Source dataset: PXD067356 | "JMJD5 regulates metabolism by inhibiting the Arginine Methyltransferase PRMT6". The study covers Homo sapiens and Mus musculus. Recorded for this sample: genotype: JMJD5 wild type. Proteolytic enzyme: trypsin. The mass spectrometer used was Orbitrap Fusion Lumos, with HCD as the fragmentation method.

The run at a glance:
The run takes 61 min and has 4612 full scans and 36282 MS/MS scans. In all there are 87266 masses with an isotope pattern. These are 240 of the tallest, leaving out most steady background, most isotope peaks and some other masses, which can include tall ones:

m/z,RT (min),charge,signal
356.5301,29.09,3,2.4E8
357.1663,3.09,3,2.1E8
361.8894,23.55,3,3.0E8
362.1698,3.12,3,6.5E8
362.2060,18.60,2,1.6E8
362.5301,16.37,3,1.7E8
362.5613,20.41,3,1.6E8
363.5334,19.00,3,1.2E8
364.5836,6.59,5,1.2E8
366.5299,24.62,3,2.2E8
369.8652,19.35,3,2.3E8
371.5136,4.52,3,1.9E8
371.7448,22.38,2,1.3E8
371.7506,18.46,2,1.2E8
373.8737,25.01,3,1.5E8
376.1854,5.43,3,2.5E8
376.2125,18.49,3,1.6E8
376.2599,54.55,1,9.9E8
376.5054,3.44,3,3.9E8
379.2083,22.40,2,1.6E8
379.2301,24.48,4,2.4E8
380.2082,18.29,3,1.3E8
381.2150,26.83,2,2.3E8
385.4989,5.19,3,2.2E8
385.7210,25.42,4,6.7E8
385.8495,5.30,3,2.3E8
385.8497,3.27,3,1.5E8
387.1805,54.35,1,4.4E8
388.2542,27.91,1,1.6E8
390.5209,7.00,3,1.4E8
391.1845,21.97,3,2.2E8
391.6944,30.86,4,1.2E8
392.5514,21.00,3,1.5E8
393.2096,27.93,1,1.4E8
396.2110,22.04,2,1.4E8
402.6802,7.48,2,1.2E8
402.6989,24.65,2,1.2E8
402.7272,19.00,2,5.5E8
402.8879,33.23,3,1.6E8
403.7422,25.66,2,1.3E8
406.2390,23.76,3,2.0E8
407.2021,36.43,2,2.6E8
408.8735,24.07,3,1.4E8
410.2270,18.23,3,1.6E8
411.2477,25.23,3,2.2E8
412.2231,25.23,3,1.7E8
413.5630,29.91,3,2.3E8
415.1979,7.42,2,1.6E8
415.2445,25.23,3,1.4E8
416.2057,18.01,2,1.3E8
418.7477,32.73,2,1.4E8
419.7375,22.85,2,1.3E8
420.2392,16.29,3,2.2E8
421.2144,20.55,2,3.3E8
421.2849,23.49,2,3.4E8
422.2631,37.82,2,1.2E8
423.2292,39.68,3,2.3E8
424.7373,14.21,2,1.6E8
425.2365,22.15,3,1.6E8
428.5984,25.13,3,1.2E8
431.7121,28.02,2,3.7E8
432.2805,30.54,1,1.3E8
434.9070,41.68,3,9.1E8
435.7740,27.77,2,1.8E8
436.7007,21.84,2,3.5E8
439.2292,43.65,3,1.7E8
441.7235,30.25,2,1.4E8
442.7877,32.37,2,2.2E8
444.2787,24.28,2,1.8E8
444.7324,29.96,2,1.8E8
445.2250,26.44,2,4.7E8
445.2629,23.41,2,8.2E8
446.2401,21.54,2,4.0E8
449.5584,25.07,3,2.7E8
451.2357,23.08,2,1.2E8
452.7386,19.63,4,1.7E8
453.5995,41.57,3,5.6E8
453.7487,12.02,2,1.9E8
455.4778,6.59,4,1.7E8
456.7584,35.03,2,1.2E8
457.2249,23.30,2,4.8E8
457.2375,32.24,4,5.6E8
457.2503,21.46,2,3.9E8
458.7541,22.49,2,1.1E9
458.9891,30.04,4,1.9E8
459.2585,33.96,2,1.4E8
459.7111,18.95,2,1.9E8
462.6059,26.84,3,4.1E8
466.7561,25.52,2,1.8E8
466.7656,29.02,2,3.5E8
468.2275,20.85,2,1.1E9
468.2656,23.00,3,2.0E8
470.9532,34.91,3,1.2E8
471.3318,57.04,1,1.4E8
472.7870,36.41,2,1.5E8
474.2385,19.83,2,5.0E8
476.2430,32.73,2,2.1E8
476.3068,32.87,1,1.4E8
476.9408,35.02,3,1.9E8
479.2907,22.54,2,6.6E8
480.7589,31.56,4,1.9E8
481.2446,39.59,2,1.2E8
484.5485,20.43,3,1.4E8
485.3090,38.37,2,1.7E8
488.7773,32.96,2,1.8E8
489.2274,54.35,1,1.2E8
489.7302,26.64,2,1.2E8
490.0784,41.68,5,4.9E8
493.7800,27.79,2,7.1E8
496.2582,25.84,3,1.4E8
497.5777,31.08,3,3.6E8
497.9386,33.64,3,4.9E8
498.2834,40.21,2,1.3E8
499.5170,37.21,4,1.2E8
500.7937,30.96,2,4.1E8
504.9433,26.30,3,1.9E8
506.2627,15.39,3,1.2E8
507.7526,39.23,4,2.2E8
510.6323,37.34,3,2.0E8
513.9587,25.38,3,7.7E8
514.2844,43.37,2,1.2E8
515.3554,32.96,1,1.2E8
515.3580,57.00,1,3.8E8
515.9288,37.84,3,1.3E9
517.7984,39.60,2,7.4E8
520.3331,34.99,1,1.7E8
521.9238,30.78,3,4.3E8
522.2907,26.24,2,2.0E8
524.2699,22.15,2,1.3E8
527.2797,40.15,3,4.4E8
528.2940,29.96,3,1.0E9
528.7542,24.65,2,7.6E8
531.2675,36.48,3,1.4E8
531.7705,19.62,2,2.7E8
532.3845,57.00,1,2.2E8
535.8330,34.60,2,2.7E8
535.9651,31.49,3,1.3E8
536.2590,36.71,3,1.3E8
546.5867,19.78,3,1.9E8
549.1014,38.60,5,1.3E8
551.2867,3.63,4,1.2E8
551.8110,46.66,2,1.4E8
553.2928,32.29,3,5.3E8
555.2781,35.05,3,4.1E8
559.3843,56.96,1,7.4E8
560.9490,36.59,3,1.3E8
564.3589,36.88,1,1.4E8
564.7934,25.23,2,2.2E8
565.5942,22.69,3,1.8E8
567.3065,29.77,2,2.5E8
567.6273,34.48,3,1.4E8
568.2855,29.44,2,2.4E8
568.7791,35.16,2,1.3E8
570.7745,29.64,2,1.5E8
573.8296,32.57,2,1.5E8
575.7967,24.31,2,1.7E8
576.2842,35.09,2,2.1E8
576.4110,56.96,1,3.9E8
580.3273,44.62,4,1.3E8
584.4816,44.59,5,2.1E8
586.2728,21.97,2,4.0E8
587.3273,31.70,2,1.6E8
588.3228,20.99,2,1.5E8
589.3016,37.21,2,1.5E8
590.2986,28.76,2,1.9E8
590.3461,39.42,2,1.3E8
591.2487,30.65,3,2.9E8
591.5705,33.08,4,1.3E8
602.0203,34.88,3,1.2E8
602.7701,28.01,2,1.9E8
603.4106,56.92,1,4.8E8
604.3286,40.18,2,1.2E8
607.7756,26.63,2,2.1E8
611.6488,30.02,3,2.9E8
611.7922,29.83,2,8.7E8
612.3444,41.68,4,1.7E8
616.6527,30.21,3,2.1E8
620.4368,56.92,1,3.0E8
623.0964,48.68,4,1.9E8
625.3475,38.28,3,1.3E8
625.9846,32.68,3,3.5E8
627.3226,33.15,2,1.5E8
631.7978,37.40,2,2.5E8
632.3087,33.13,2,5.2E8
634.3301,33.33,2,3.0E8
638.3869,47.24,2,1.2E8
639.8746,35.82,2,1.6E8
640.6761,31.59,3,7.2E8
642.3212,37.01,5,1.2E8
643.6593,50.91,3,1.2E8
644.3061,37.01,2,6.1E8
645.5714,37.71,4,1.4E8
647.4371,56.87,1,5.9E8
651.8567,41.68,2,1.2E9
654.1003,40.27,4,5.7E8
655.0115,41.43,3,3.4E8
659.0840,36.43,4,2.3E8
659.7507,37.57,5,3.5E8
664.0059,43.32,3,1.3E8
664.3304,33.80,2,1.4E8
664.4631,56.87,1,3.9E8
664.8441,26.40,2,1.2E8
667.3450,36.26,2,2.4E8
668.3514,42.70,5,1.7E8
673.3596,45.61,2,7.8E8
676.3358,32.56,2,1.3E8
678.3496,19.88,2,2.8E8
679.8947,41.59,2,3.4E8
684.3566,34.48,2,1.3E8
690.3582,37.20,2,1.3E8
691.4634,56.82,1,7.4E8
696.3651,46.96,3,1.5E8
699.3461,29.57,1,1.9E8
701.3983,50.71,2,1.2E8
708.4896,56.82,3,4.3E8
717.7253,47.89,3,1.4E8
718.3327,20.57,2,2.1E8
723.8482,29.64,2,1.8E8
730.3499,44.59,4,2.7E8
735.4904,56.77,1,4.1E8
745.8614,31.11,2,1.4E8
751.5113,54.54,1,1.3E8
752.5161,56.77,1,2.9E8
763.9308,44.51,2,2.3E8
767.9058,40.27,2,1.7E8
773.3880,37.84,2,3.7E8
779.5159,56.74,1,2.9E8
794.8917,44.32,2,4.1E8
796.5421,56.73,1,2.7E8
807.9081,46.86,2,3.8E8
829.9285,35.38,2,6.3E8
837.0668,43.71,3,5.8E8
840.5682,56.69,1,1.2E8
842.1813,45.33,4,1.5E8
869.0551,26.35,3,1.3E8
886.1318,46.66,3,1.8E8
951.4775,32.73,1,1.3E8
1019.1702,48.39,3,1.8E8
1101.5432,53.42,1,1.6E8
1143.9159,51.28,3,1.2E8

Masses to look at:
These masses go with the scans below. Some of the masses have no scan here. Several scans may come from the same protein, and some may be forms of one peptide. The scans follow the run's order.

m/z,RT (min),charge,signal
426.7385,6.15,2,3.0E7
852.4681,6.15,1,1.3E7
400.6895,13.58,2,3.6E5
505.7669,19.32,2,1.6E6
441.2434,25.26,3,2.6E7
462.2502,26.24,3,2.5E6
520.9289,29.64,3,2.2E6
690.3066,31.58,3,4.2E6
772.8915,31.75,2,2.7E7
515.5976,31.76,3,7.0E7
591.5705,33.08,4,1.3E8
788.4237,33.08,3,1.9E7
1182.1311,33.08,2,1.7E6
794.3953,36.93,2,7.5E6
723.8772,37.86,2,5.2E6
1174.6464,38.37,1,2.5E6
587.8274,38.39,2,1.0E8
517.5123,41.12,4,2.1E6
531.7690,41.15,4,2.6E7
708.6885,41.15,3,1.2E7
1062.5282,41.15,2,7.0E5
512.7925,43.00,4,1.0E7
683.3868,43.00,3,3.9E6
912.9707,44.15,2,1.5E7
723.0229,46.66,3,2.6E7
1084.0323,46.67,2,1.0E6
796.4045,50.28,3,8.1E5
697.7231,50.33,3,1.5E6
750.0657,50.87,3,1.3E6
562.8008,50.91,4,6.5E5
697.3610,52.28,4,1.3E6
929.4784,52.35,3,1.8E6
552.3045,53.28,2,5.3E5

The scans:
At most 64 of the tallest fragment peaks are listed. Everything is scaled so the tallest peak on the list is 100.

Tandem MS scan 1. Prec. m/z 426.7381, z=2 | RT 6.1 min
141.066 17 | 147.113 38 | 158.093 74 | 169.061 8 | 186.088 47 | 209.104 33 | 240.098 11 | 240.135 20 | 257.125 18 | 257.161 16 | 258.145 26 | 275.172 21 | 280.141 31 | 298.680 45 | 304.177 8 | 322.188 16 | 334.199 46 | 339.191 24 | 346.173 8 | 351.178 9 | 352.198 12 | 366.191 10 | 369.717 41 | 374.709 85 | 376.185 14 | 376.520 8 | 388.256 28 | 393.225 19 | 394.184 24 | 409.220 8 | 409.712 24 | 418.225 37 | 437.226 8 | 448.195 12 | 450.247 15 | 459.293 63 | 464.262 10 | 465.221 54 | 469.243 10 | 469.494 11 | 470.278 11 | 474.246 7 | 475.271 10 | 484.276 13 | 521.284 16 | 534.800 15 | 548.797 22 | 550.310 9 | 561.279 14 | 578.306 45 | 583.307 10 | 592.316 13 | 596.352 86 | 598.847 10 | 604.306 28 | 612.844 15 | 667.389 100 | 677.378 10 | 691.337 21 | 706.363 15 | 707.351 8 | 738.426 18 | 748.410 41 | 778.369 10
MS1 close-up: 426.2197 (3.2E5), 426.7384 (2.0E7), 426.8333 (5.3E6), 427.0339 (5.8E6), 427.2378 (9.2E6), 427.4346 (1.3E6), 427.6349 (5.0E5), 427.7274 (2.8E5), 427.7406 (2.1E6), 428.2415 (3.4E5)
Proposed peptide: NAAHAIQK (99%)
Annotation:
y1+	147.113
a2+	158.093
b2-NH3+	169.061
b2+	186.088
int(AH)	209.104
b3-NH3+	240.098
b3+	257.125
y2-H2O+	257.161
y2-NH3+	258.145
y2+	275.172
int(AAH)	280.141
y5++	298.680
int(HAI)	322.188
y6++	334.199
int(AAHA)	351.178
a4+	366.191
y7++	369.717
y3+	388.256
int(AHAI)	393.225
b4+	394.184
precursor-NH3++	418.225
a5+	437.226
b5-NH3+	448.195
int(HAIQ)	450.247
y4+	459.293
b5+	465.221
a6+	550.310
b6-NH3+	561.279
b6+	578.306
y5+	596.352
y6+	667.389
b7+	706.363
y7+	738.426

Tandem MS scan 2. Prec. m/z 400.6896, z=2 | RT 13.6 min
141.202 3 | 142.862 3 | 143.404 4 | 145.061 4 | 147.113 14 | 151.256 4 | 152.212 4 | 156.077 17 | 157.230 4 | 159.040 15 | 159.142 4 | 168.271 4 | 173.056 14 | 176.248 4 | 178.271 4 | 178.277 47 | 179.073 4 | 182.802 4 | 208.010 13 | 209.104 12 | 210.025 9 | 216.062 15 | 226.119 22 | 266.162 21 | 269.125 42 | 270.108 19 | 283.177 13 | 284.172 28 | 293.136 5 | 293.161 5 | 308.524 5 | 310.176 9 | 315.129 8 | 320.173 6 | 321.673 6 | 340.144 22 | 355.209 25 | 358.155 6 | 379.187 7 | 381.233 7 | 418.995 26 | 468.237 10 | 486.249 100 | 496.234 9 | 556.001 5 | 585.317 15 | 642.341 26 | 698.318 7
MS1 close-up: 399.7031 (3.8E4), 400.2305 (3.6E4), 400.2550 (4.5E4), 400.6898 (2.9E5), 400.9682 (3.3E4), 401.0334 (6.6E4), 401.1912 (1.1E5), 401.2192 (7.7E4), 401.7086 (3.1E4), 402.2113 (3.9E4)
Proposed peptide: (carb)-DGVMAHK (90%)
Annotation:
y1+	147.113
b1+	159.040
b2+	216.062
y2-H2O+	266.162
y2+	284.172
y5++	293.161
b3+	315.129
y6++	321.673
int(MAH)	340.144
y3+	355.209
y4-H2O+	468.237
y4+	486.249
y5+	585.317
y6+	642.341

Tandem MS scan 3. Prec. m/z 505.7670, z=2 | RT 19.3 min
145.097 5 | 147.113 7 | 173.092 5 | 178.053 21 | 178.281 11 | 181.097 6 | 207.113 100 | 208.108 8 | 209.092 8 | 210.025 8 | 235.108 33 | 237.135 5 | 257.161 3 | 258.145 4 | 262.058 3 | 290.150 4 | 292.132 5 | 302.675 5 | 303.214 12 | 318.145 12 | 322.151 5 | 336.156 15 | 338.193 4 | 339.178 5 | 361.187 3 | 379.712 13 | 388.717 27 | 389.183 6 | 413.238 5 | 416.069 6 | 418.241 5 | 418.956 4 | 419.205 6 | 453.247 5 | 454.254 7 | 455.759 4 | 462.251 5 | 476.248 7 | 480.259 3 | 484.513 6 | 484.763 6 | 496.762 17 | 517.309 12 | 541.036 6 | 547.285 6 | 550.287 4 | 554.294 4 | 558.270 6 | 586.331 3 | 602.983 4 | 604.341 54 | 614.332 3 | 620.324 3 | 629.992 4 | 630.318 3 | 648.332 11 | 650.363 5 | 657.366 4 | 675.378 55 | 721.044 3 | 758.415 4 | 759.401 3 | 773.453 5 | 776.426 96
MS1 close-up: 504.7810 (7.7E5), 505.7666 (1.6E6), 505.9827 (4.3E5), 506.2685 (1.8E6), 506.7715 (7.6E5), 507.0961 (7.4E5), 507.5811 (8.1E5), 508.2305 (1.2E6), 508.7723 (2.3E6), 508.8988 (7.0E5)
Proposed peptide: SFTASVDRK (99%)
Annotation:
int(TA-CO)	145.097
y1+	147.113
int(TA)	173.092
a2+	207.113
b2+	235.108
int(ASV)	258.145
y5++	302.675
y2+	303.214
b3-H2O+	318.145
b3+	336.156
y6++	338.193
y7-H2O++	379.712
y7++	388.717
b4-H2O+	389.183
y3+	418.241
y8-H2O++	453.247
y8++	462.251
precursor-H2O++	496.762
y4+	517.309
y5-H2O+	586.331
y5+	604.341
y6-H2O+	657.366
y6+	675.378
y7-H2O+	758.415
y7-NH3+	759.401
y7+	776.426

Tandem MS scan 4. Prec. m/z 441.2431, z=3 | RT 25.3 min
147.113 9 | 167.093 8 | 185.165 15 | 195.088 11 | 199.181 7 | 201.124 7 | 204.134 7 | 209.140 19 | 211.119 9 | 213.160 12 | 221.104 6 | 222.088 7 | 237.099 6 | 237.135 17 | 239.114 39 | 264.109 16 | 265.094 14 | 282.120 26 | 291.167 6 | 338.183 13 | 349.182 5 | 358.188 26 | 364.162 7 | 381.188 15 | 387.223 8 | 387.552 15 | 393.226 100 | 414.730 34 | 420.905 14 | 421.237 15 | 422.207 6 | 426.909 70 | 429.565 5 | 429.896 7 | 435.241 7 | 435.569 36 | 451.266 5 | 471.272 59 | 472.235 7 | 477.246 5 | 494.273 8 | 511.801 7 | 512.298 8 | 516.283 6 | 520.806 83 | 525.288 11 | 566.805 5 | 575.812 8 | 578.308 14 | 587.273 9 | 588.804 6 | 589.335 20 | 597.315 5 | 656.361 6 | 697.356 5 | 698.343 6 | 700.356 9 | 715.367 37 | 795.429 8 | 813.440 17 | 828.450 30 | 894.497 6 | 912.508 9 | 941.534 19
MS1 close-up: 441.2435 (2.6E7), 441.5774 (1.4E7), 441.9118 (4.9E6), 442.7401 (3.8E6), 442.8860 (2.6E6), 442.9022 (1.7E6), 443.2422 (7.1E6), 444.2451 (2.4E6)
Proposed peptide: (carb)-THVLLHRMSGK (85%); or none of these (15%)
Annotation:
y1+	147.113
int(VL-CO)	185.165
y2+	204.134
int(HV-CO)	209.140
int(VL)	213.160
int(HV)	237.135
b2-H2O+	264.109
b2+	282.120
y3+	291.167
y6-H2O++	349.182
y6++	358.188
b3+	381.188
y10+++	393.226
y7++	414.730
y4+	422.207
precursor-H2O+++	435.241
precursor-NH3+++	435.569
y8++	471.272
b4+	494.273
y9-H2O++	511.801
y9-NH3++	512.298
b8++	516.283
y9++	520.806
y5+	578.308
y10++	589.335
y6-H2O+	697.356
y6-NH3+	698.343
y6+	715.367
y7+	828.450
y8+	941.534

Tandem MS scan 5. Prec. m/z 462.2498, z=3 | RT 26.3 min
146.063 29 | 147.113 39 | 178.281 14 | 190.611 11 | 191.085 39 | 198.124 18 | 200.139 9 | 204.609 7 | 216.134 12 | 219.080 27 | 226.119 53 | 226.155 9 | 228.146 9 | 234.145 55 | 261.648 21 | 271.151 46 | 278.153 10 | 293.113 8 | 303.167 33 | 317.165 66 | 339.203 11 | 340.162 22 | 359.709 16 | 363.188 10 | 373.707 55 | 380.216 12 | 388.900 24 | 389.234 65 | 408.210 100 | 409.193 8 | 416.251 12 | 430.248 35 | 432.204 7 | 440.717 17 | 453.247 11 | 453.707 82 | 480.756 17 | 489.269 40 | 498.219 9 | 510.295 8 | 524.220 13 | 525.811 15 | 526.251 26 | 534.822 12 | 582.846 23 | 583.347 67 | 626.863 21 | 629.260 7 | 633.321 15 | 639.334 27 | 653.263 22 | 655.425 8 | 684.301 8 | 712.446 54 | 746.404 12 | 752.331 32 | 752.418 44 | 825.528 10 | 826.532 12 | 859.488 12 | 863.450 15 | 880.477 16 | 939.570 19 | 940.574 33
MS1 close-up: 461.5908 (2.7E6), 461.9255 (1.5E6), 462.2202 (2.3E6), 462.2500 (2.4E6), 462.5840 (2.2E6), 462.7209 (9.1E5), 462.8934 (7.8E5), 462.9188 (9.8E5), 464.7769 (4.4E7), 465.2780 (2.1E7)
Proposed peptide: (carb)-ARHPQLLYESK (75%); or none of these (25%)
Annotation:
y1+	147.113
int(PQ-CO)	198.124
b3++	204.609
y2-H2O+	216.134
int(PQ)	226.119
y2+	234.145
b2+	271.151
int(YE)	293.113
b5++	317.165
int(PQL)	339.203
y3+	363.188
b6++	373.707
a3+	380.216
b3+	408.210
b7++	430.248
y8-NH3++	480.756
y8++	489.269
y4+	526.251
b5+	633.321
y5+	639.334
b6+	746.404
y6+	752.418
b7+	859.488
y7-NH3+	863.450
y7+	880.477

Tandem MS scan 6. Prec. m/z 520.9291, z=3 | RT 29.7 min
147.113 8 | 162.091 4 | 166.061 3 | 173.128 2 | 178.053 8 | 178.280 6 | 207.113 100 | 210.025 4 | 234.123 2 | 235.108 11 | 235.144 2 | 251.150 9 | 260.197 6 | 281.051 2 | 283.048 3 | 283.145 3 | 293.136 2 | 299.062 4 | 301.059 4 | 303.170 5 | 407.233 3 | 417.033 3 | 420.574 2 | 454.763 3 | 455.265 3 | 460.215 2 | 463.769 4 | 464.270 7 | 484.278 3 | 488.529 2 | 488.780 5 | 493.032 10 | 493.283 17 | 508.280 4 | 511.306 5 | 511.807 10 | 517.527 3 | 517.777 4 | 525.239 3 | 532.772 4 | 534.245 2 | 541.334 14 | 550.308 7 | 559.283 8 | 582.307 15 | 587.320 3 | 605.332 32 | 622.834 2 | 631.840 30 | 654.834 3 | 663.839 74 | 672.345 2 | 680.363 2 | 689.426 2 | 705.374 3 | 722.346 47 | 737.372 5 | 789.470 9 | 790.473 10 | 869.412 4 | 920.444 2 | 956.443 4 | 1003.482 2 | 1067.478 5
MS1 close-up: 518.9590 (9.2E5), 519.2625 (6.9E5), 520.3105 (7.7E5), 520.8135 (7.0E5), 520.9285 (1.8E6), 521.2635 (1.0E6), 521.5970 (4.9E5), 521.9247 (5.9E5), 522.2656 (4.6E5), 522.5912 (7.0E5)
Proposed peptide: SFYVRSTDPTM(ox)IK (99%)
Annotation:
y1+	147.113
a2+	207.113
b2+	235.108
y2+	260.197
y5++	303.170
y3+	407.233
int(RSTD)	460.215
y4+	508.280
y9++	532.772
y5-CH4SO+	541.334
y10-CH4SO++	550.308
y10++	582.307
y5-H2O+	587.320
y5+	605.332
y11-CH4SO++	631.840
y11-H2O++	654.834
y11++	663.839
y12-CH4SO++	705.374
y12++	737.372
b8+	956.443

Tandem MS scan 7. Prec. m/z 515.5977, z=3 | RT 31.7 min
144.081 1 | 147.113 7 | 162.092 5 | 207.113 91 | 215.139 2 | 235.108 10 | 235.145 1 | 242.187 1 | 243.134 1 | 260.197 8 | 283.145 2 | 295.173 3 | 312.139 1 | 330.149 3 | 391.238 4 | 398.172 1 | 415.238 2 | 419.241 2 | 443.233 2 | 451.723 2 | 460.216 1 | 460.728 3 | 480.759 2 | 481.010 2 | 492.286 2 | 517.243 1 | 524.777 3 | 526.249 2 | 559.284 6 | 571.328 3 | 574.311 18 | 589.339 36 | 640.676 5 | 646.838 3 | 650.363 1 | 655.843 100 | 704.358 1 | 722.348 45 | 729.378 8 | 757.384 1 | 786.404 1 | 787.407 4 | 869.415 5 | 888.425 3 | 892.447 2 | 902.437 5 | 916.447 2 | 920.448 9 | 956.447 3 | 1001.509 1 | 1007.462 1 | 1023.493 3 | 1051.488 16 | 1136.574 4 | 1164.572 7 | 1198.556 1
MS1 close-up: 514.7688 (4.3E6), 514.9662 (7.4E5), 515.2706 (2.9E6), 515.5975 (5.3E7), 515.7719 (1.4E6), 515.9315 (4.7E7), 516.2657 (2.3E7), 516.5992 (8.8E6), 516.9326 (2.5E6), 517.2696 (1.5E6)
Against scan 6, this peptide measures about 15.99 Da lighter. The peaks in common include that scan's b2+, b8+, y1+ and y2+. Moved by the same mass, divided by the ion's charge: scan 6's y3+ to 391.238, y4+ to 492.286, y5+ to 589.339, y5++ to 295.173, y9++ to 524.777.
Proposed peptide: SFYVRSTDPTMIK (99%)
Annotation:
y1+	147.113
a2+	207.113
b2+	235.108
y2-H2O+	242.187
y2+	260.197
y5++	295.173
int(PTM-H2O)	312.139
int(PTM)	330.149
y3+	391.238
b3+	398.172
int(YVR)	419.241
int(PTMI)	443.233
int(RSTD)	460.216
y4+	492.286
y9++	524.777
y5-H2O+	571.328
y10++	574.311
y5+	589.339
y11-H2O++	646.838
y11++	655.843
y12++	729.378
y7-H2O+	787.407
y8+	892.447
b8+	956.447

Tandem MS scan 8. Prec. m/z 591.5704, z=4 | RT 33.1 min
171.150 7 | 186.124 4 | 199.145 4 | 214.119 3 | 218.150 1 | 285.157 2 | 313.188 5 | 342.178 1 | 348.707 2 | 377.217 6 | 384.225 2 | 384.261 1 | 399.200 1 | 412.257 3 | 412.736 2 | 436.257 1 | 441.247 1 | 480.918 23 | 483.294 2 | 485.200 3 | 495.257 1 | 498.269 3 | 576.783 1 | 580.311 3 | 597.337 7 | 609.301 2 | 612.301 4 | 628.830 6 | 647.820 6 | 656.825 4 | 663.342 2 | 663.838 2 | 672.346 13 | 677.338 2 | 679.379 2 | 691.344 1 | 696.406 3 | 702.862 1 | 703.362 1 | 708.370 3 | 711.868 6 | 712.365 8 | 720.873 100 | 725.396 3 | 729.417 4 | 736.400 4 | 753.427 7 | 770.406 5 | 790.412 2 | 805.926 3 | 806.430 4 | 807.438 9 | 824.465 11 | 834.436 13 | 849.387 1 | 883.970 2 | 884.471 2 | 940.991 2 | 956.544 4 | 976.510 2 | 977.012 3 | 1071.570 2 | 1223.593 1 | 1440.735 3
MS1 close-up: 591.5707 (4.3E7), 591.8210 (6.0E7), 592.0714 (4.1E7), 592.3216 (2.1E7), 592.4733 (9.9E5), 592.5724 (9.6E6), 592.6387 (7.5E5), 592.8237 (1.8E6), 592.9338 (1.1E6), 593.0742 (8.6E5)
Proposed peptide: VVNVANVGAVPSGQDNIHRFAAK (99%)
Annotation:
a2+	171.150
int(VN-CO)	186.124
b2+	199.145
int(VN)	214.119
y2+	218.150
int(NVA)	285.157
b3+	313.188
int(ANVG)	342.178
int(VNVA)	384.225
a4+	384.261
int(NVAN)	399.200
b4+	412.257
y4+	436.257
y13+++	480.918
b5+	483.294
int(PSGQD)	485.200
b6-NH3+	580.311
b6+	597.337
y11++	628.830
y12-H2O++	663.342
y12-NH3++	663.838
y12++	672.346
b7-NH3+	679.379
b7+	696.406
y13-H2O++	711.868
y13-NH3++	712.365
y13++	720.873
y6+	729.417
b8-NH3+	736.400
b8+	753.427
y14++	770.406
y15++	805.926
y15++ M+1	806.430
b9-NH3+	807.438
b9+	824.465
y16++	834.436
y17++	883.970
y17++ M+1	884.471
y18++	940.991
y8+	956.544
y19++	976.510
y19++ M+1	977.012
y9+	1071.570
y13+	1440.735

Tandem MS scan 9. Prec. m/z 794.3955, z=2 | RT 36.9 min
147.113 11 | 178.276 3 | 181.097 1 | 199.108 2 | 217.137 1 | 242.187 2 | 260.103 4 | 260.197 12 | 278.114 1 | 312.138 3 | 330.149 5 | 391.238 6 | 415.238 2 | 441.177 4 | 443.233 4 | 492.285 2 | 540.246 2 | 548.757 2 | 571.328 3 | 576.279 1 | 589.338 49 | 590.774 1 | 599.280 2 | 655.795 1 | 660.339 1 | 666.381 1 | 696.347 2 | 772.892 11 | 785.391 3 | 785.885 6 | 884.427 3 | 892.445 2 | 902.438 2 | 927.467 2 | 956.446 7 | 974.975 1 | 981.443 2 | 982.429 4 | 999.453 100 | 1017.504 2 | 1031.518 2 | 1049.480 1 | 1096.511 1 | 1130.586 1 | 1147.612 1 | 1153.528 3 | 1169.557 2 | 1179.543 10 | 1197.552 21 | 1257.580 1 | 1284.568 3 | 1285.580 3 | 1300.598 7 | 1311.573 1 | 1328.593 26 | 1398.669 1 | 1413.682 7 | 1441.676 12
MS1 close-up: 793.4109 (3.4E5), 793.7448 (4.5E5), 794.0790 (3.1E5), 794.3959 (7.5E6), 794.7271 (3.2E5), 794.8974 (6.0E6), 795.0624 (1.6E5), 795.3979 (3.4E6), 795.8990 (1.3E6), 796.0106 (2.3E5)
Relative to scan 7, the neutral mass is about 43.01 Da heavier. Shared peaks include scan 7's y1+, y2+, y3+, y4+, y5+ and y8+. Shifted by that mass: that scan's b2+ to 278.114, b3+ to 441.177, b8+ to 999.453.
Proposed peptide: (carb)-SFYVRSTDPTMIK (90%)
Annotation:
y1+	147.113
int(PT-H2O)	181.097
int(PT)	199.108
y2-H2O+	242.187
b2-H2O+	260.103
y2+	260.197
b2+	278.114
int(PTM-H2O)	312.138
int(PTM)	330.149
y3+	391.238
b3+	441.177
int(PTMI)	443.233
y4+	492.285
b4+	540.246
b9++	548.757
y5-H2O+	571.328
y5+	589.338
b10-NH3++	590.774
b10++	599.280
b11-H2O++	655.795
b5+	696.347
precursor-H2O++	785.391
precursor-NH3++	785.885
b7+	884.427
y8+	892.445
b8-H2O+	981.443
b8-NH3+	982.429
b8+	999.453
y9-NH3+	1031.518
b9+	1096.511
y10-NH3+	1130.586
y10+	1147.612
a10+	1169.557
b10-H2O+	1179.543
b10+	1197.552
a11+	1300.598
b11-NH3+	1311.573
b11+	1328.593
a12+	1413.682
b12+	1441.676

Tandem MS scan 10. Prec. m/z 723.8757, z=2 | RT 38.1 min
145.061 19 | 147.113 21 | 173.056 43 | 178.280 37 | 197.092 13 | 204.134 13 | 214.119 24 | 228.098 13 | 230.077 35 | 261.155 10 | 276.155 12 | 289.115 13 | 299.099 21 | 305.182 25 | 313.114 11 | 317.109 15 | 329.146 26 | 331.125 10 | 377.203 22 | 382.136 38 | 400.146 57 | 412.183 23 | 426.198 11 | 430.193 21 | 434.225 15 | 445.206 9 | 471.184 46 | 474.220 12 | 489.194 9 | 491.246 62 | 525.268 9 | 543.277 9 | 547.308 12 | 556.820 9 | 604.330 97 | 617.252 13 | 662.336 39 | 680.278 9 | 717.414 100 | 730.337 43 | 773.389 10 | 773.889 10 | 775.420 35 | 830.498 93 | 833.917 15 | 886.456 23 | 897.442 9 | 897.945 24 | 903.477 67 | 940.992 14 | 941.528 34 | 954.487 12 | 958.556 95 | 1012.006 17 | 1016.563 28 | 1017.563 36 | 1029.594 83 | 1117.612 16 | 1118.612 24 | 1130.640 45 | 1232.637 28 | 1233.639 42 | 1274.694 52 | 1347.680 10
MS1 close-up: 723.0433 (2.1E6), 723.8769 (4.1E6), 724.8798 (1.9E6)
Proposed peptide: (carb)-EGSTAQLIINTEK (90%)
Annotation:
a1+	145.061
y1+	147.113
b1+	173.056
b2+	230.077
y2+	276.155
a3+	289.115
b3-H2O+	299.099
b3+	317.109
y3+	377.203
b4-H2O+	400.146
b5-H2O+	471.184
y4-NH3+	474.220
b5+	489.194
y4+	491.246
y10-H2O++	556.820
y5+	604.330
b6+	617.252
y6+	717.414
b7+	730.337
y7+	830.498
y8-NH3+	941.528
y8+	958.556
y9+	1029.594
y10+	1130.640
y12+	1274.694

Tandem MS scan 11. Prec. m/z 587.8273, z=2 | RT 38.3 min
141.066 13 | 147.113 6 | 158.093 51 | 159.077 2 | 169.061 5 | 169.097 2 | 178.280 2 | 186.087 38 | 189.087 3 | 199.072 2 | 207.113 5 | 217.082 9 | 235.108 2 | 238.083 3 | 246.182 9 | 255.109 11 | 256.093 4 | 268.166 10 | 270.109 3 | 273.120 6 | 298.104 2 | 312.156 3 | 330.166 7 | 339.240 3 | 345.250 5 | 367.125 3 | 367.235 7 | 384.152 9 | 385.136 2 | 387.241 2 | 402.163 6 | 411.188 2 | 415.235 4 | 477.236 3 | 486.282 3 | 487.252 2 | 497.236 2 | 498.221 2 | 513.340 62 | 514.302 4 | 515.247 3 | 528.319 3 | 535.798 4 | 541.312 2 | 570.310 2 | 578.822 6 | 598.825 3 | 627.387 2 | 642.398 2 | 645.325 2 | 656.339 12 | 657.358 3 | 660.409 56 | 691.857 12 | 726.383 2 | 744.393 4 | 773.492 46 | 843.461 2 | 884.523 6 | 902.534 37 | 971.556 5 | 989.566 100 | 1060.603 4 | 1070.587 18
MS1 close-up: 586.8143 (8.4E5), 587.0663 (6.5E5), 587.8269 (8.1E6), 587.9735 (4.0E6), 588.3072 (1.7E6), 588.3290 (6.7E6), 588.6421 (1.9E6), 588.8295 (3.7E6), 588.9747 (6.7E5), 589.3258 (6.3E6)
Proposed peptide: NASELFPAVVK (99%)
Annotation:
int(AS-H2O)	141.066
y1+	147.113
a2+	158.093
int(AS)	159.077
b2-NH3+	169.061
int(PA)	169.097
b2+	186.087
int(SE-CO)	189.087
int(SE-H2O)	199.072
int(SE)	217.082
y2+	246.182
b3-H2O+	255.109
b3-NH3+	256.093
int(PAV)	268.166
b3+	273.120
int(SEL-H2O)	312.156
int(SEL)	330.166
y3+	345.250
int(PAVV)	367.235
b4-H2O+	384.152
b4-NH3+	385.136
b4+	402.163
int(FPAV)	415.235
int(SELF)	477.236
y9-H2O++	486.282
a5+	487.252
b5-H2O+	497.236
b5-NH3+	498.221
y5+	513.340
b5+	515.247
precursor-H2O++	578.822
y6+	660.409
y7+	773.492
y8-H2O+	884.523
y8+	902.534
y9-H2O+	971.556
y9+	989.566
y10+	1060.603

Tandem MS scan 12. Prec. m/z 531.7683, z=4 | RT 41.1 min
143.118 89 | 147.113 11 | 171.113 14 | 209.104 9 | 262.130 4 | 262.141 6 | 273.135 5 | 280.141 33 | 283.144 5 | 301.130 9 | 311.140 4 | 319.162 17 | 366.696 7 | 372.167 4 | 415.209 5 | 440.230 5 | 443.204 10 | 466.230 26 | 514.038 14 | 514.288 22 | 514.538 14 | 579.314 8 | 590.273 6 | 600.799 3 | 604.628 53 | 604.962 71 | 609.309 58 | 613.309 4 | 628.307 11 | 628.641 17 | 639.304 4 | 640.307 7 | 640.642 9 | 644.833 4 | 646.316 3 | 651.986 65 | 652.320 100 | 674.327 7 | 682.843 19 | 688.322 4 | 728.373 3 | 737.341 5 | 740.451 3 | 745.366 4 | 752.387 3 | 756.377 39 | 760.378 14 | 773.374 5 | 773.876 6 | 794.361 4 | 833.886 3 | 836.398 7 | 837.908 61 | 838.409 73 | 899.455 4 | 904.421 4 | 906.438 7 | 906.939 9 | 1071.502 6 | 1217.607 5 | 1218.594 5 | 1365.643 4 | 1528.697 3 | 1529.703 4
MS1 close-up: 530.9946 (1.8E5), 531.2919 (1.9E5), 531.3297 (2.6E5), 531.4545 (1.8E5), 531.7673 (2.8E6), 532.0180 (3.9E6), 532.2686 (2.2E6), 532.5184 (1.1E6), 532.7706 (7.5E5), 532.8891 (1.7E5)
Proposed peptide: GLAAHYFFPRQPC(cam)IFGDK (99%)
Annotation:
a2+	143.118
y1+	147.113
b2+	171.113
int(AH)	209.104
y2+	262.141
int(HY-CO)	273.135
int(AAH)	280.141
int(YF-CO)	283.144
int(HY)	301.130
int(YF)	311.140
y3+	319.162
int(AHY)	372.167
int(AAHY)	443.204
y4+	466.230
y5+	579.314
y10-NH3++	600.799
y14+++	604.628
y14+++ M+1	604.962
y10++	609.309
b6+	613.309
y15+++	628.307
y15+++ M+1	628.641
int(PRQPC(cam))	639.304
b11++	644.833
y16+++	651.986
y16+++ M+1	652.320
y11-NH3++	674.327
y11++	682.843
int(PRQPC(cam)I)	752.387
y12++	756.377
b7+	760.378
b13++	773.374
b13++ M+1	773.876
y7+	836.398
y13++	837.908
y13++ M+1	838.409
y14++	906.438
y14++ M+1	906.939
y10+	1217.607

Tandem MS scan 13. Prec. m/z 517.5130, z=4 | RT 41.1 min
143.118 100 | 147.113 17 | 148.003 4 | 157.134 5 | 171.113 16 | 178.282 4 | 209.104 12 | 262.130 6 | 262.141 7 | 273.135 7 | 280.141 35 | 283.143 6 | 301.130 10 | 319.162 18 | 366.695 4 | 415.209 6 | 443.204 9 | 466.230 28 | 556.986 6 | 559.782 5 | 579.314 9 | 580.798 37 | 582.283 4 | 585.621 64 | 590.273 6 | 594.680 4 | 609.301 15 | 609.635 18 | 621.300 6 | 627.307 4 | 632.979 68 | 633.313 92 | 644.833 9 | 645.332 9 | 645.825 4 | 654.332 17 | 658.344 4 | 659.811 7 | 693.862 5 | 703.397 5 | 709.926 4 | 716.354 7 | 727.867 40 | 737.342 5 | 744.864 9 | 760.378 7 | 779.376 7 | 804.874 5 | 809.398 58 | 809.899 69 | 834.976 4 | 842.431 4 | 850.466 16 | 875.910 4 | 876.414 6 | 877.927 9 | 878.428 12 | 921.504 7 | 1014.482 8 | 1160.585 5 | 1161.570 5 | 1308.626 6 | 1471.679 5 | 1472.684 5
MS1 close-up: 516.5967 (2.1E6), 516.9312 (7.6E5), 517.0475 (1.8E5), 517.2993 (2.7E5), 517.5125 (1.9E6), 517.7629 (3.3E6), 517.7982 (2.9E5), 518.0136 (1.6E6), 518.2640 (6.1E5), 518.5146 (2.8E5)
Compared with scan 12, the neutral mass is about 57.02 Da lighter. Recurring here: scan 12's b2+, b7+, b11++, y1+, y2+, y3+, y4+ and y5+. Shifted by that mass, divided by the ion's charge: scan 12's b13++ to 744.864, y7+ to 779.376, y11++ to 654.332, y12++ to 727.867, y13++ to 809.398.
Proposed peptide: GLAAHYFFPRQPCIFGDK (99%)
Annotation:
a2+	143.118
y1+	147.113
b2+	171.113
int(AH)	209.104
y2+	262.141
int(HY-CO)	273.135
int(AAH)	280.141
int(HY)	301.130
y3+	319.162
int(AAHY)	443.204
y4+	466.230
y5+	579.314
b10++	580.798
int(PRQPC)	582.283
y14+++	585.621
y15+++	609.301
y15+++ M+1	609.635
y16+++	632.979
y16+++ M+1	633.313
b11++	644.833
y11-H2O++	645.332
y11-NH3++	645.825
y11++	654.332
y12++	727.867
b13++	744.864
b7+	760.378
y7+	779.376
y13++	809.398
y13++ M+1	809.899
y14++	877.927
y14++ M+1	878.428

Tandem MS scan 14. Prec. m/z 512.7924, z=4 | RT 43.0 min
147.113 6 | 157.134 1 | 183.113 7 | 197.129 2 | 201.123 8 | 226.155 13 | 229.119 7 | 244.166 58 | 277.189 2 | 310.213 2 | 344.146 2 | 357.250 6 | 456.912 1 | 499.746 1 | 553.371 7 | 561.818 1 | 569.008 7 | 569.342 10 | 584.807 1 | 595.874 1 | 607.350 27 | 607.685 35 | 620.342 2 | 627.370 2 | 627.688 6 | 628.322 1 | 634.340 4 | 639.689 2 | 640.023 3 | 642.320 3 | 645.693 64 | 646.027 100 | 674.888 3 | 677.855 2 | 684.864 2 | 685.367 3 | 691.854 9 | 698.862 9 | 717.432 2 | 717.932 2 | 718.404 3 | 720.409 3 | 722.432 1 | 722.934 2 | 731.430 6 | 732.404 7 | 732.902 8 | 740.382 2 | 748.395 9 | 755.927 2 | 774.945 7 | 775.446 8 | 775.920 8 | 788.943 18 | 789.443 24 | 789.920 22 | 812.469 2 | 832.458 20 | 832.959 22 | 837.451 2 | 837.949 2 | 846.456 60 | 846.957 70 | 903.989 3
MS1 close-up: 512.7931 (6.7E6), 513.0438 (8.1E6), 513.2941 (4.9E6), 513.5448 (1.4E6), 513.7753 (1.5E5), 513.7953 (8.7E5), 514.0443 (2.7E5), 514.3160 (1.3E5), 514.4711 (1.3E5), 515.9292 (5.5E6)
Proposed peptide: LDDMINRPRWVVPVLPK (99%)
Annotation:
y1+	147.113
a2+	201.123
y2-H2O+	226.155
b2+	229.119
y2+	244.166
y5++	277.189
int(PVL)	310.213
b3+	344.146
y3+	357.250
y5+	553.371
y14+++	569.008
y14+++ M+1	569.342
y10++	595.874
y15+++	607.350
y15+++ M+1	607.685
y16+++	645.693
y16+++ M+1	646.027
b11++	698.862
y12-NH3++	722.432
y12-NH3++ M+1	722.934
b12++	748.395
b14-H2O++	837.451
b14-NH3++	837.949
b14++	846.456
b14++ M+1	846.957

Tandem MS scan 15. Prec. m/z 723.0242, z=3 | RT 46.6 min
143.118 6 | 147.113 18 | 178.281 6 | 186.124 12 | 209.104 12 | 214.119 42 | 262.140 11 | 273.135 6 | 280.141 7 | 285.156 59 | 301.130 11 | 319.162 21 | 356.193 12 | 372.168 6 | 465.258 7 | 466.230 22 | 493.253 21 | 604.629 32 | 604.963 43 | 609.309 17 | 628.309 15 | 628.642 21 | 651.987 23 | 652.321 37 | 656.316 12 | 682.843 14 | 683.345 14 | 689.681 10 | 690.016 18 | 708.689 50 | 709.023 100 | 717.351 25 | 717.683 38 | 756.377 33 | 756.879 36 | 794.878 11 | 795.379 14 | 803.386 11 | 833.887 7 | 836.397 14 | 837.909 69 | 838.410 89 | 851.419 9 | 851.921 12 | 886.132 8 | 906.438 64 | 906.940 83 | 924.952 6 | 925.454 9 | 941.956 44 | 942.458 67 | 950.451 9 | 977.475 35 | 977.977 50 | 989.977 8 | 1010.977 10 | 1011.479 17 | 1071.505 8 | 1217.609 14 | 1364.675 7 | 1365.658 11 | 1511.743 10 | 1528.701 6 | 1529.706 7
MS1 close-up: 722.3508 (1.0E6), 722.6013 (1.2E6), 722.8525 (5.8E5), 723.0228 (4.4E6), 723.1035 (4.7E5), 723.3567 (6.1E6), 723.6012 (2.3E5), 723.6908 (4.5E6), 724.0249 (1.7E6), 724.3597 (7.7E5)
Compared with scan 12, the neutral mass is about 43.01 Da heavier. Recurring here: that scan's y10+, y10++, y11++, y12++, y13++, y14++, y15+++ and y16+++. Shifted by that mass, divided by the ion's charge: that scan's b2+ to 214.119, b6+ to 656.316, b7+ to 803.386, b13++ to 794.878.
Proposed peptide: (carb)-GLAAHYFFPRQPC(cam)IFGDK (85%); or none of these (15%)
Annotation:
y1+	147.113
a2+	186.124
int(AH)	209.104
b2+	214.119
y2+	262.140
int(HY-CO)	273.135
int(AAH)	280.141
b3+	285.156
int(HY)	301.130
y3+	319.162
b4+	356.193
int(AHY)	372.168
a5+	465.258
y4+	466.230
b5+	493.253
y10++	609.309
y15+++	628.309
y15+++ M+1	628.642
y16+++	651.987
y16+++ M+1	652.321
b6+	656.316
y11++	682.843
y11++ M+1	683.345
y17+++	689.681
y17+++ M+1	690.016
precursor-NH3+++	717.351
precursor-NH3+++ M+1	717.683
y12++	756.377
y12++ M+1	756.879
b13++	794.878
b13++ M+1	795.379
b7+	803.386
y7+	836.397
y13++	837.909
y13++ M+1	838.410
b14++	851.419
b14++ M+1	851.921
y14++	906.438
y14++ M+1	906.940
b15++	924.952
b15++ M+1	925.454
y15++	941.956
y15++ M+1	942.458
b8+	950.451
y16++	977.475
y16++ M+1	977.977
b17++	1010.977
b17++ M+1	1011.479
y10+	1217.609
y11+	1364.675
y12+	1511.743

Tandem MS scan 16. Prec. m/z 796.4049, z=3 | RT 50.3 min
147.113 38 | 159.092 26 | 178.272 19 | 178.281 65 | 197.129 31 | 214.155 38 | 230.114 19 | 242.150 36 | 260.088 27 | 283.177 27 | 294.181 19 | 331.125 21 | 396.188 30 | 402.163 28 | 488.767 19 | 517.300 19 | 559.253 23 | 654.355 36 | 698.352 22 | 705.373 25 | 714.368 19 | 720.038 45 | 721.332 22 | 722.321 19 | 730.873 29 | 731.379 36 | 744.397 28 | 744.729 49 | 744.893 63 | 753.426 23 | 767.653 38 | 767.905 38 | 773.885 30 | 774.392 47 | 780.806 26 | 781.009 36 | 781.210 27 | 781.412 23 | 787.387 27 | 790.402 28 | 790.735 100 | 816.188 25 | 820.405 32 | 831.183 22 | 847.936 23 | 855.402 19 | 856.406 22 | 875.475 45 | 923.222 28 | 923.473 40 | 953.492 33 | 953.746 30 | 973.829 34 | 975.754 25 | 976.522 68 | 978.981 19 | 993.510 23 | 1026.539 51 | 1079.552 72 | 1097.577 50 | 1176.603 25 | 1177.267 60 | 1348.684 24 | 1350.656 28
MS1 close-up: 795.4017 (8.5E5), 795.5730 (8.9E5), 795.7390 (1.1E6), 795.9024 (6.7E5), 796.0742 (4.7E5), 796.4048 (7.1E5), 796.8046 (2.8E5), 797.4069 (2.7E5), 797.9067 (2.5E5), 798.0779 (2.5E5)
Proposed peptide: QTPDFHTVIGDTVTGLLERC(cam)K (90%)
Annotation:
y1+	147.113
b2+	230.114
y8++	488.767
y5+	705.373
y19+++	720.038
precursor-H2O+++	790.402
precursor-NH3+++	790.735
y7+	875.475
y8+	976.522
y19++	1079.552
y12+	1348.684

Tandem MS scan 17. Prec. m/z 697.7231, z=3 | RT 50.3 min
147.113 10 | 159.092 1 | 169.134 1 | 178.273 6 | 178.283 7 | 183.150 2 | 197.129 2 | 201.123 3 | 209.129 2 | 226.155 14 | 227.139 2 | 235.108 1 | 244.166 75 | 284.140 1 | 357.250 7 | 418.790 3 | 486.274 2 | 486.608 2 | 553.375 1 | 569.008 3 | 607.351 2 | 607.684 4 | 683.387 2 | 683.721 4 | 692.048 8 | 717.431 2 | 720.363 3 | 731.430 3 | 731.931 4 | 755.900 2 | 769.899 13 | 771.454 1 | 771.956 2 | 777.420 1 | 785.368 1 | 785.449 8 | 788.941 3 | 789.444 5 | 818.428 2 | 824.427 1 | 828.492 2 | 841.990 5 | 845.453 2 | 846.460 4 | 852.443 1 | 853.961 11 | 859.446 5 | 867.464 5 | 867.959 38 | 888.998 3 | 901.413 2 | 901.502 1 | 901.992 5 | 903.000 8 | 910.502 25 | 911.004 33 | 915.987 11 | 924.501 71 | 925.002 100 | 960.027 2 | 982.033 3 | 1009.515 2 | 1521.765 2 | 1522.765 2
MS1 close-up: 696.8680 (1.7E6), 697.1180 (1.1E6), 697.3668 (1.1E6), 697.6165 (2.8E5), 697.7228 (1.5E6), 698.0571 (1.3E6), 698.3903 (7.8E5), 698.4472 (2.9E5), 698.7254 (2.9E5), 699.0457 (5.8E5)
Proposed peptide: (carb)-LDDMINRPRWVVPVLPK (30%); or none of these (70%)
Annotation:
y1+	147.113
imm W	159.092
int(VP-CO)	169.134
int(VP)	197.129
y2-H2O+	226.155
y2-NH3+	227.139
y2+	244.166
y3+	357.250
y5+	553.375
y14+++	569.008
y15+++	607.351
y15+++ M+1	607.684
precursor-NH3+++	692.048
b11++	720.363
b12++	769.899
b13++	818.428
b14-NH3++	859.446
b14++	867.959
b7+	901.413
b15-NH3++	915.987
b15++	924.501
b15++ M+1	925.002
b12-NH3+	1521.765
b12-NH3+ M+1	1522.765

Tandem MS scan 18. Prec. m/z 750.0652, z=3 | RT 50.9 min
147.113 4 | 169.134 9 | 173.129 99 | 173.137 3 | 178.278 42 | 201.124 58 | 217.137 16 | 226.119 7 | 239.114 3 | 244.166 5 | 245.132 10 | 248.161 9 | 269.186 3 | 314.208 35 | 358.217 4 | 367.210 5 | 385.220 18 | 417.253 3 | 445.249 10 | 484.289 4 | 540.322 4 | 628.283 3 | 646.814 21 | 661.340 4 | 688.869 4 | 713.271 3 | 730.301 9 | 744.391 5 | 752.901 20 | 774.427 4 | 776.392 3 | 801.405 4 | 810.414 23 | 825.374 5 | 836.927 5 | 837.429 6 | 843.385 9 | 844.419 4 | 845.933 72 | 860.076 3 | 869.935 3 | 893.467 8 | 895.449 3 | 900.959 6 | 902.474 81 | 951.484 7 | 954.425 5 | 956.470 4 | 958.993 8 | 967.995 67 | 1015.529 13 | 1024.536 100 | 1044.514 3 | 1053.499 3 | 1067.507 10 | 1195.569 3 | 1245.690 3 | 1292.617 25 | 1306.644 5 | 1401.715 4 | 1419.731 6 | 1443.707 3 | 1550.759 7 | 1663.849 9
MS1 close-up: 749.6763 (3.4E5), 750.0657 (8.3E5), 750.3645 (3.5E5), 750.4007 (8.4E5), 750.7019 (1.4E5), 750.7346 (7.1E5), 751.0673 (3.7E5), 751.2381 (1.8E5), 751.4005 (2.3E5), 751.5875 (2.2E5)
Proposed peptide: TVLMLADQMISRIEYVHTK (99%)
Annotation:
y1+	147.113
a2+	173.129
b2+	201.124
int(LM-CO)	217.137
int(HT)	239.114
int(LM)	245.132
y2+	248.161
b3+	314.208
int(LML)	358.217
y3-H2O+	367.210
y3+	385.220
a4+	417.253
b4+	445.249
y4+	484.289
b5-H2O+	540.322
y11++	688.869
b7+	744.391
y12++	752.901
y6+	776.392
y13-H2O++	801.405
y13++	810.414
y14-H2O++	836.927
y14-H2O++ M+1	837.429
y14++	845.933
y15-H2O++	893.467
y15++	902.474
y16-H2O++	958.993
y16++	967.995
y17-H2O++	1015.529
y17++	1024.536
y10+	1245.690

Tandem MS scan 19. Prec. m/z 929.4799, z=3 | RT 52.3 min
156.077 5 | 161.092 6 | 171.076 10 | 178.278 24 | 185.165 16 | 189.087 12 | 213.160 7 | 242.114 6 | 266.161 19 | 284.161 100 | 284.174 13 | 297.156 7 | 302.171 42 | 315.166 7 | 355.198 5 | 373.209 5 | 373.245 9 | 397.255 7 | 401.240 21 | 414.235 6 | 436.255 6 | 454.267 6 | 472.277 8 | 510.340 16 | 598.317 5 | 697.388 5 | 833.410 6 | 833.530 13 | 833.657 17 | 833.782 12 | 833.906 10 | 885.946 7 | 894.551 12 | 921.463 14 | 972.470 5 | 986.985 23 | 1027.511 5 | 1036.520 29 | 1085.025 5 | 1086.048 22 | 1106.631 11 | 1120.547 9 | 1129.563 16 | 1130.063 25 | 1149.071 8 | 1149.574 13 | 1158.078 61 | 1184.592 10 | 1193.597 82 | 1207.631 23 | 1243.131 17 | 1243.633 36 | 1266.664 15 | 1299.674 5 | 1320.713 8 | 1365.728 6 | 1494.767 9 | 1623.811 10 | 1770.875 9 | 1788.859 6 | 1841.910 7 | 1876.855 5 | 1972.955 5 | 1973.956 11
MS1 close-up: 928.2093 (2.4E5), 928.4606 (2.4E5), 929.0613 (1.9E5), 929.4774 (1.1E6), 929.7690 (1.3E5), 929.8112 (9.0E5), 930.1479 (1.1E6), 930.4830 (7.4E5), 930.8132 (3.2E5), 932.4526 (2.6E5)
Proposed peptide: STLVAGSVVMAFEEVC(cam)PDRIDLIHK (99%)
Annotation:
a2+	161.092
b2-H2O+	171.076
int(LV-CO)	185.165
b2+	189.087
int(LV)	213.160
y2-H2O+	266.161
b3-H2O+	284.161
y2+	284.174
b3+	302.171
int(VAGS)	315.166
a4+	373.245
y3+	397.255
b4+	401.240
b5-H2O+	454.267
b5+	472.277
y4+	510.340
b7-H2O+	598.317
b8-H2O+	697.388
y14++	885.946
y7+	894.551
y15++	921.463
y16++	986.985
y17-H2O++	1027.511
y17++	1036.520
y18++	1086.048
y9+	1106.631
y19++	1129.563
y19++ M+1	1130.063
y20-H2O++	1149.071
y20-NH3++	1149.574
y20++	1158.078
y21-H2O++	1184.592
y21++	1193.597
y22++	1243.131
y22++ M+1	1243.633
y10+	1266.664
y23++	1299.674
y11+	1365.728
y12+	1494.767
y13+	1623.811
y14+	1770.875
y15+	1841.910
y16+	1972.955
y16+ M+1	1973.956

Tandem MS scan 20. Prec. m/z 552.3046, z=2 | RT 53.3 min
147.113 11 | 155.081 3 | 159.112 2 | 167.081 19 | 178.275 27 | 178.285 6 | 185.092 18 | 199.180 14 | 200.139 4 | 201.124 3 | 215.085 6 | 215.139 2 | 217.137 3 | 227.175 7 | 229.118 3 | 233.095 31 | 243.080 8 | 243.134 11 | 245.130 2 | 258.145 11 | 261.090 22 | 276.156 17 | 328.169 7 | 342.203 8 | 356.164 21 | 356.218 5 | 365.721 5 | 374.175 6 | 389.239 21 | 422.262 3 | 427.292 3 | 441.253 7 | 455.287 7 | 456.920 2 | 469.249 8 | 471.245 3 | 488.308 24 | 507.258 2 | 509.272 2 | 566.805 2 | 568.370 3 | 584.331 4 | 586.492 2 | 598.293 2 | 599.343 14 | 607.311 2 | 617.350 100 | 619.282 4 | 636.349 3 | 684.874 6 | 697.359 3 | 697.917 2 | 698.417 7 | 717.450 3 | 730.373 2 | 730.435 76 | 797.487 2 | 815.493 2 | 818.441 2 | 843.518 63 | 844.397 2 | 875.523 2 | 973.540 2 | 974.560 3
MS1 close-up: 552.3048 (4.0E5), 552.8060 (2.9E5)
Proposed peptide: EMLIEVIEK (99%)
Annotation:
y1+	147.113
int(LI-CO)	199.180
int(EV-CO)	201.124
int(IE-CO)	215.139
int(ML-CO)	217.137
int(LI)	227.175
int(EV)	229.118
a2+	233.095
b2-H2O+	243.080
int(IE)	243.134
int(ML)	245.130
y2-H2O+	258.145
b2+	261.090
y2+	276.156
int(IEV)	342.203
b3-H2O+	356.164
int(LIE)	356.218
y6++	365.721
b3+	374.175
y3+	389.239
y7++	422.262
int(LIEV)	455.287
b4-H2O+	469.249
int(EVIE)	471.245
y4+	488.308
b5-H2O+	598.293
y5-H2O+	599.343
y5+	617.350
b6-H2O+	697.359
y6+	730.435
y7+	843.518
y8+	974.560

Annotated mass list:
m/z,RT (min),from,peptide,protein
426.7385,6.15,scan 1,NAAHAIQK,AP3B1
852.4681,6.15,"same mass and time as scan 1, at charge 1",NAAHAIQK,AP3B1
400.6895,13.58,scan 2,(carb)-DGVMAHK,USP9X (or a close relative)
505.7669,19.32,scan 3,SFTASVDRK,NOL11
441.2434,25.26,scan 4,(carb)-THVLLHRMSGK,AP3B1
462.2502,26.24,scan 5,(carb)-ARHPQLLYESK (uncertain),"CSNK1A1, if the peptide is right"
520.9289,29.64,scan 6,SFYVRSTDPTM(ox)IK,AP3B1
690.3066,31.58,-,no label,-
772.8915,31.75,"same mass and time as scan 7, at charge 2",SFYVRSTDPTMIK,AP3B1
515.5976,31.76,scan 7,SFYVRSTDPTMIK,AP3B1
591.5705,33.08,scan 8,VVNVANVGAVPSGQDNIHRFAAK,AP3B1
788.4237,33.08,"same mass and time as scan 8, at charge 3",VVNVANVGAVPSGQDNIHRFAAK,AP3B1
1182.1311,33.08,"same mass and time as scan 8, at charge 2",VVNVANVGAVPSGQDNIHRFAAK,AP3B1
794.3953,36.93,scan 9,(carb)-SFYVRSTDPTMIK,AP3B1
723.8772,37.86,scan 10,(carb)-EGSTAQLIINTEK,AP3B1
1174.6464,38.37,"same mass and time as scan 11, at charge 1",NASELFPAVVK,AP3B1
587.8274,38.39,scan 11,NASELFPAVVK,AP3B1
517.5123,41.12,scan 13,GLAAHYFFPRQPCIFGDK,AP3B1
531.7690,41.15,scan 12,GLAAHYFFPRQPC(cam)IFGDK,AP3B1
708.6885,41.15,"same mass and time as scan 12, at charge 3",GLAAHYFFPRQPC(cam)IFGDK,AP3B1
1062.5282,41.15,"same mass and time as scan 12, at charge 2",GLAAHYFFPRQPC(cam)IFGDK,AP3B1
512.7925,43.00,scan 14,LDDMINRPRWVVPVLPK,USP9X (or a close relative)
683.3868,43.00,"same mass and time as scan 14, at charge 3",LDDMINRPRWVVPVLPK,USP9X (or a close relative)
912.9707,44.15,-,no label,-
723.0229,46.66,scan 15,(carb)-GLAAHYFFPRQPC(cam)IFGDK,AP3B1
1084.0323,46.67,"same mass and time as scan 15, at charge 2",(carb)-GLAAHYFFPRQPC(cam)IFGDK,AP3B1
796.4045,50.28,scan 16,QTPDFHTVIGDTVTGLLERC(cam)K,NOL11
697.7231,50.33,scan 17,(carb)-LDDMINRPRWVVPVLPK (only a guess),"USP9X (or a close relative), if the peptide is right"
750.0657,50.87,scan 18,TVLMLADQMISRIEYVHTK,CSNK1A1 (or a close relative)
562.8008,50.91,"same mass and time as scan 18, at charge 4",TVLMLADQMISRIEYVHTK,CSNK1A1 (or a close relative)
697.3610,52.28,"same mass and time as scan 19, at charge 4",STLVAGSVVMAFEEVC(cam)PDRIDLIHK,AP3B1
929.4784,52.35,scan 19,STLVAGSVVMAFEEVC(cam)PDRIDLIHK,AP3B1
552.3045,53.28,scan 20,EMLIEVIEK,AP3B1

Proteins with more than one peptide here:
- Scans 1, 4, 6, 7, 8, 9, 10, 11, 12, 13, 15, 19 and 20: 9 peptides of AP-3 complex subunit beta-1 (AP3B1, O00203). These scans cover residues 75-85, 169-176, 186-194, 200-224, 374-386, 870-898, 1026-1048 and 1064-1076 of its 1094 residues.
- Scans 2 and 14: 2 peptides of Ubiquitin carboxyl-terminal hydrolase 9X (USP9X, Q93008). These scans cover residues 75-91 and 500-506 of its 2554 residues. Each could also come from a close relative. Scan 17 may belong here too.
- Scans 3 and 16: 2 peptides of Nucleolar protein 11 (NOL11, Q9H8H0). These scans cover residues 206-214 and 425-445 of its 719 residues.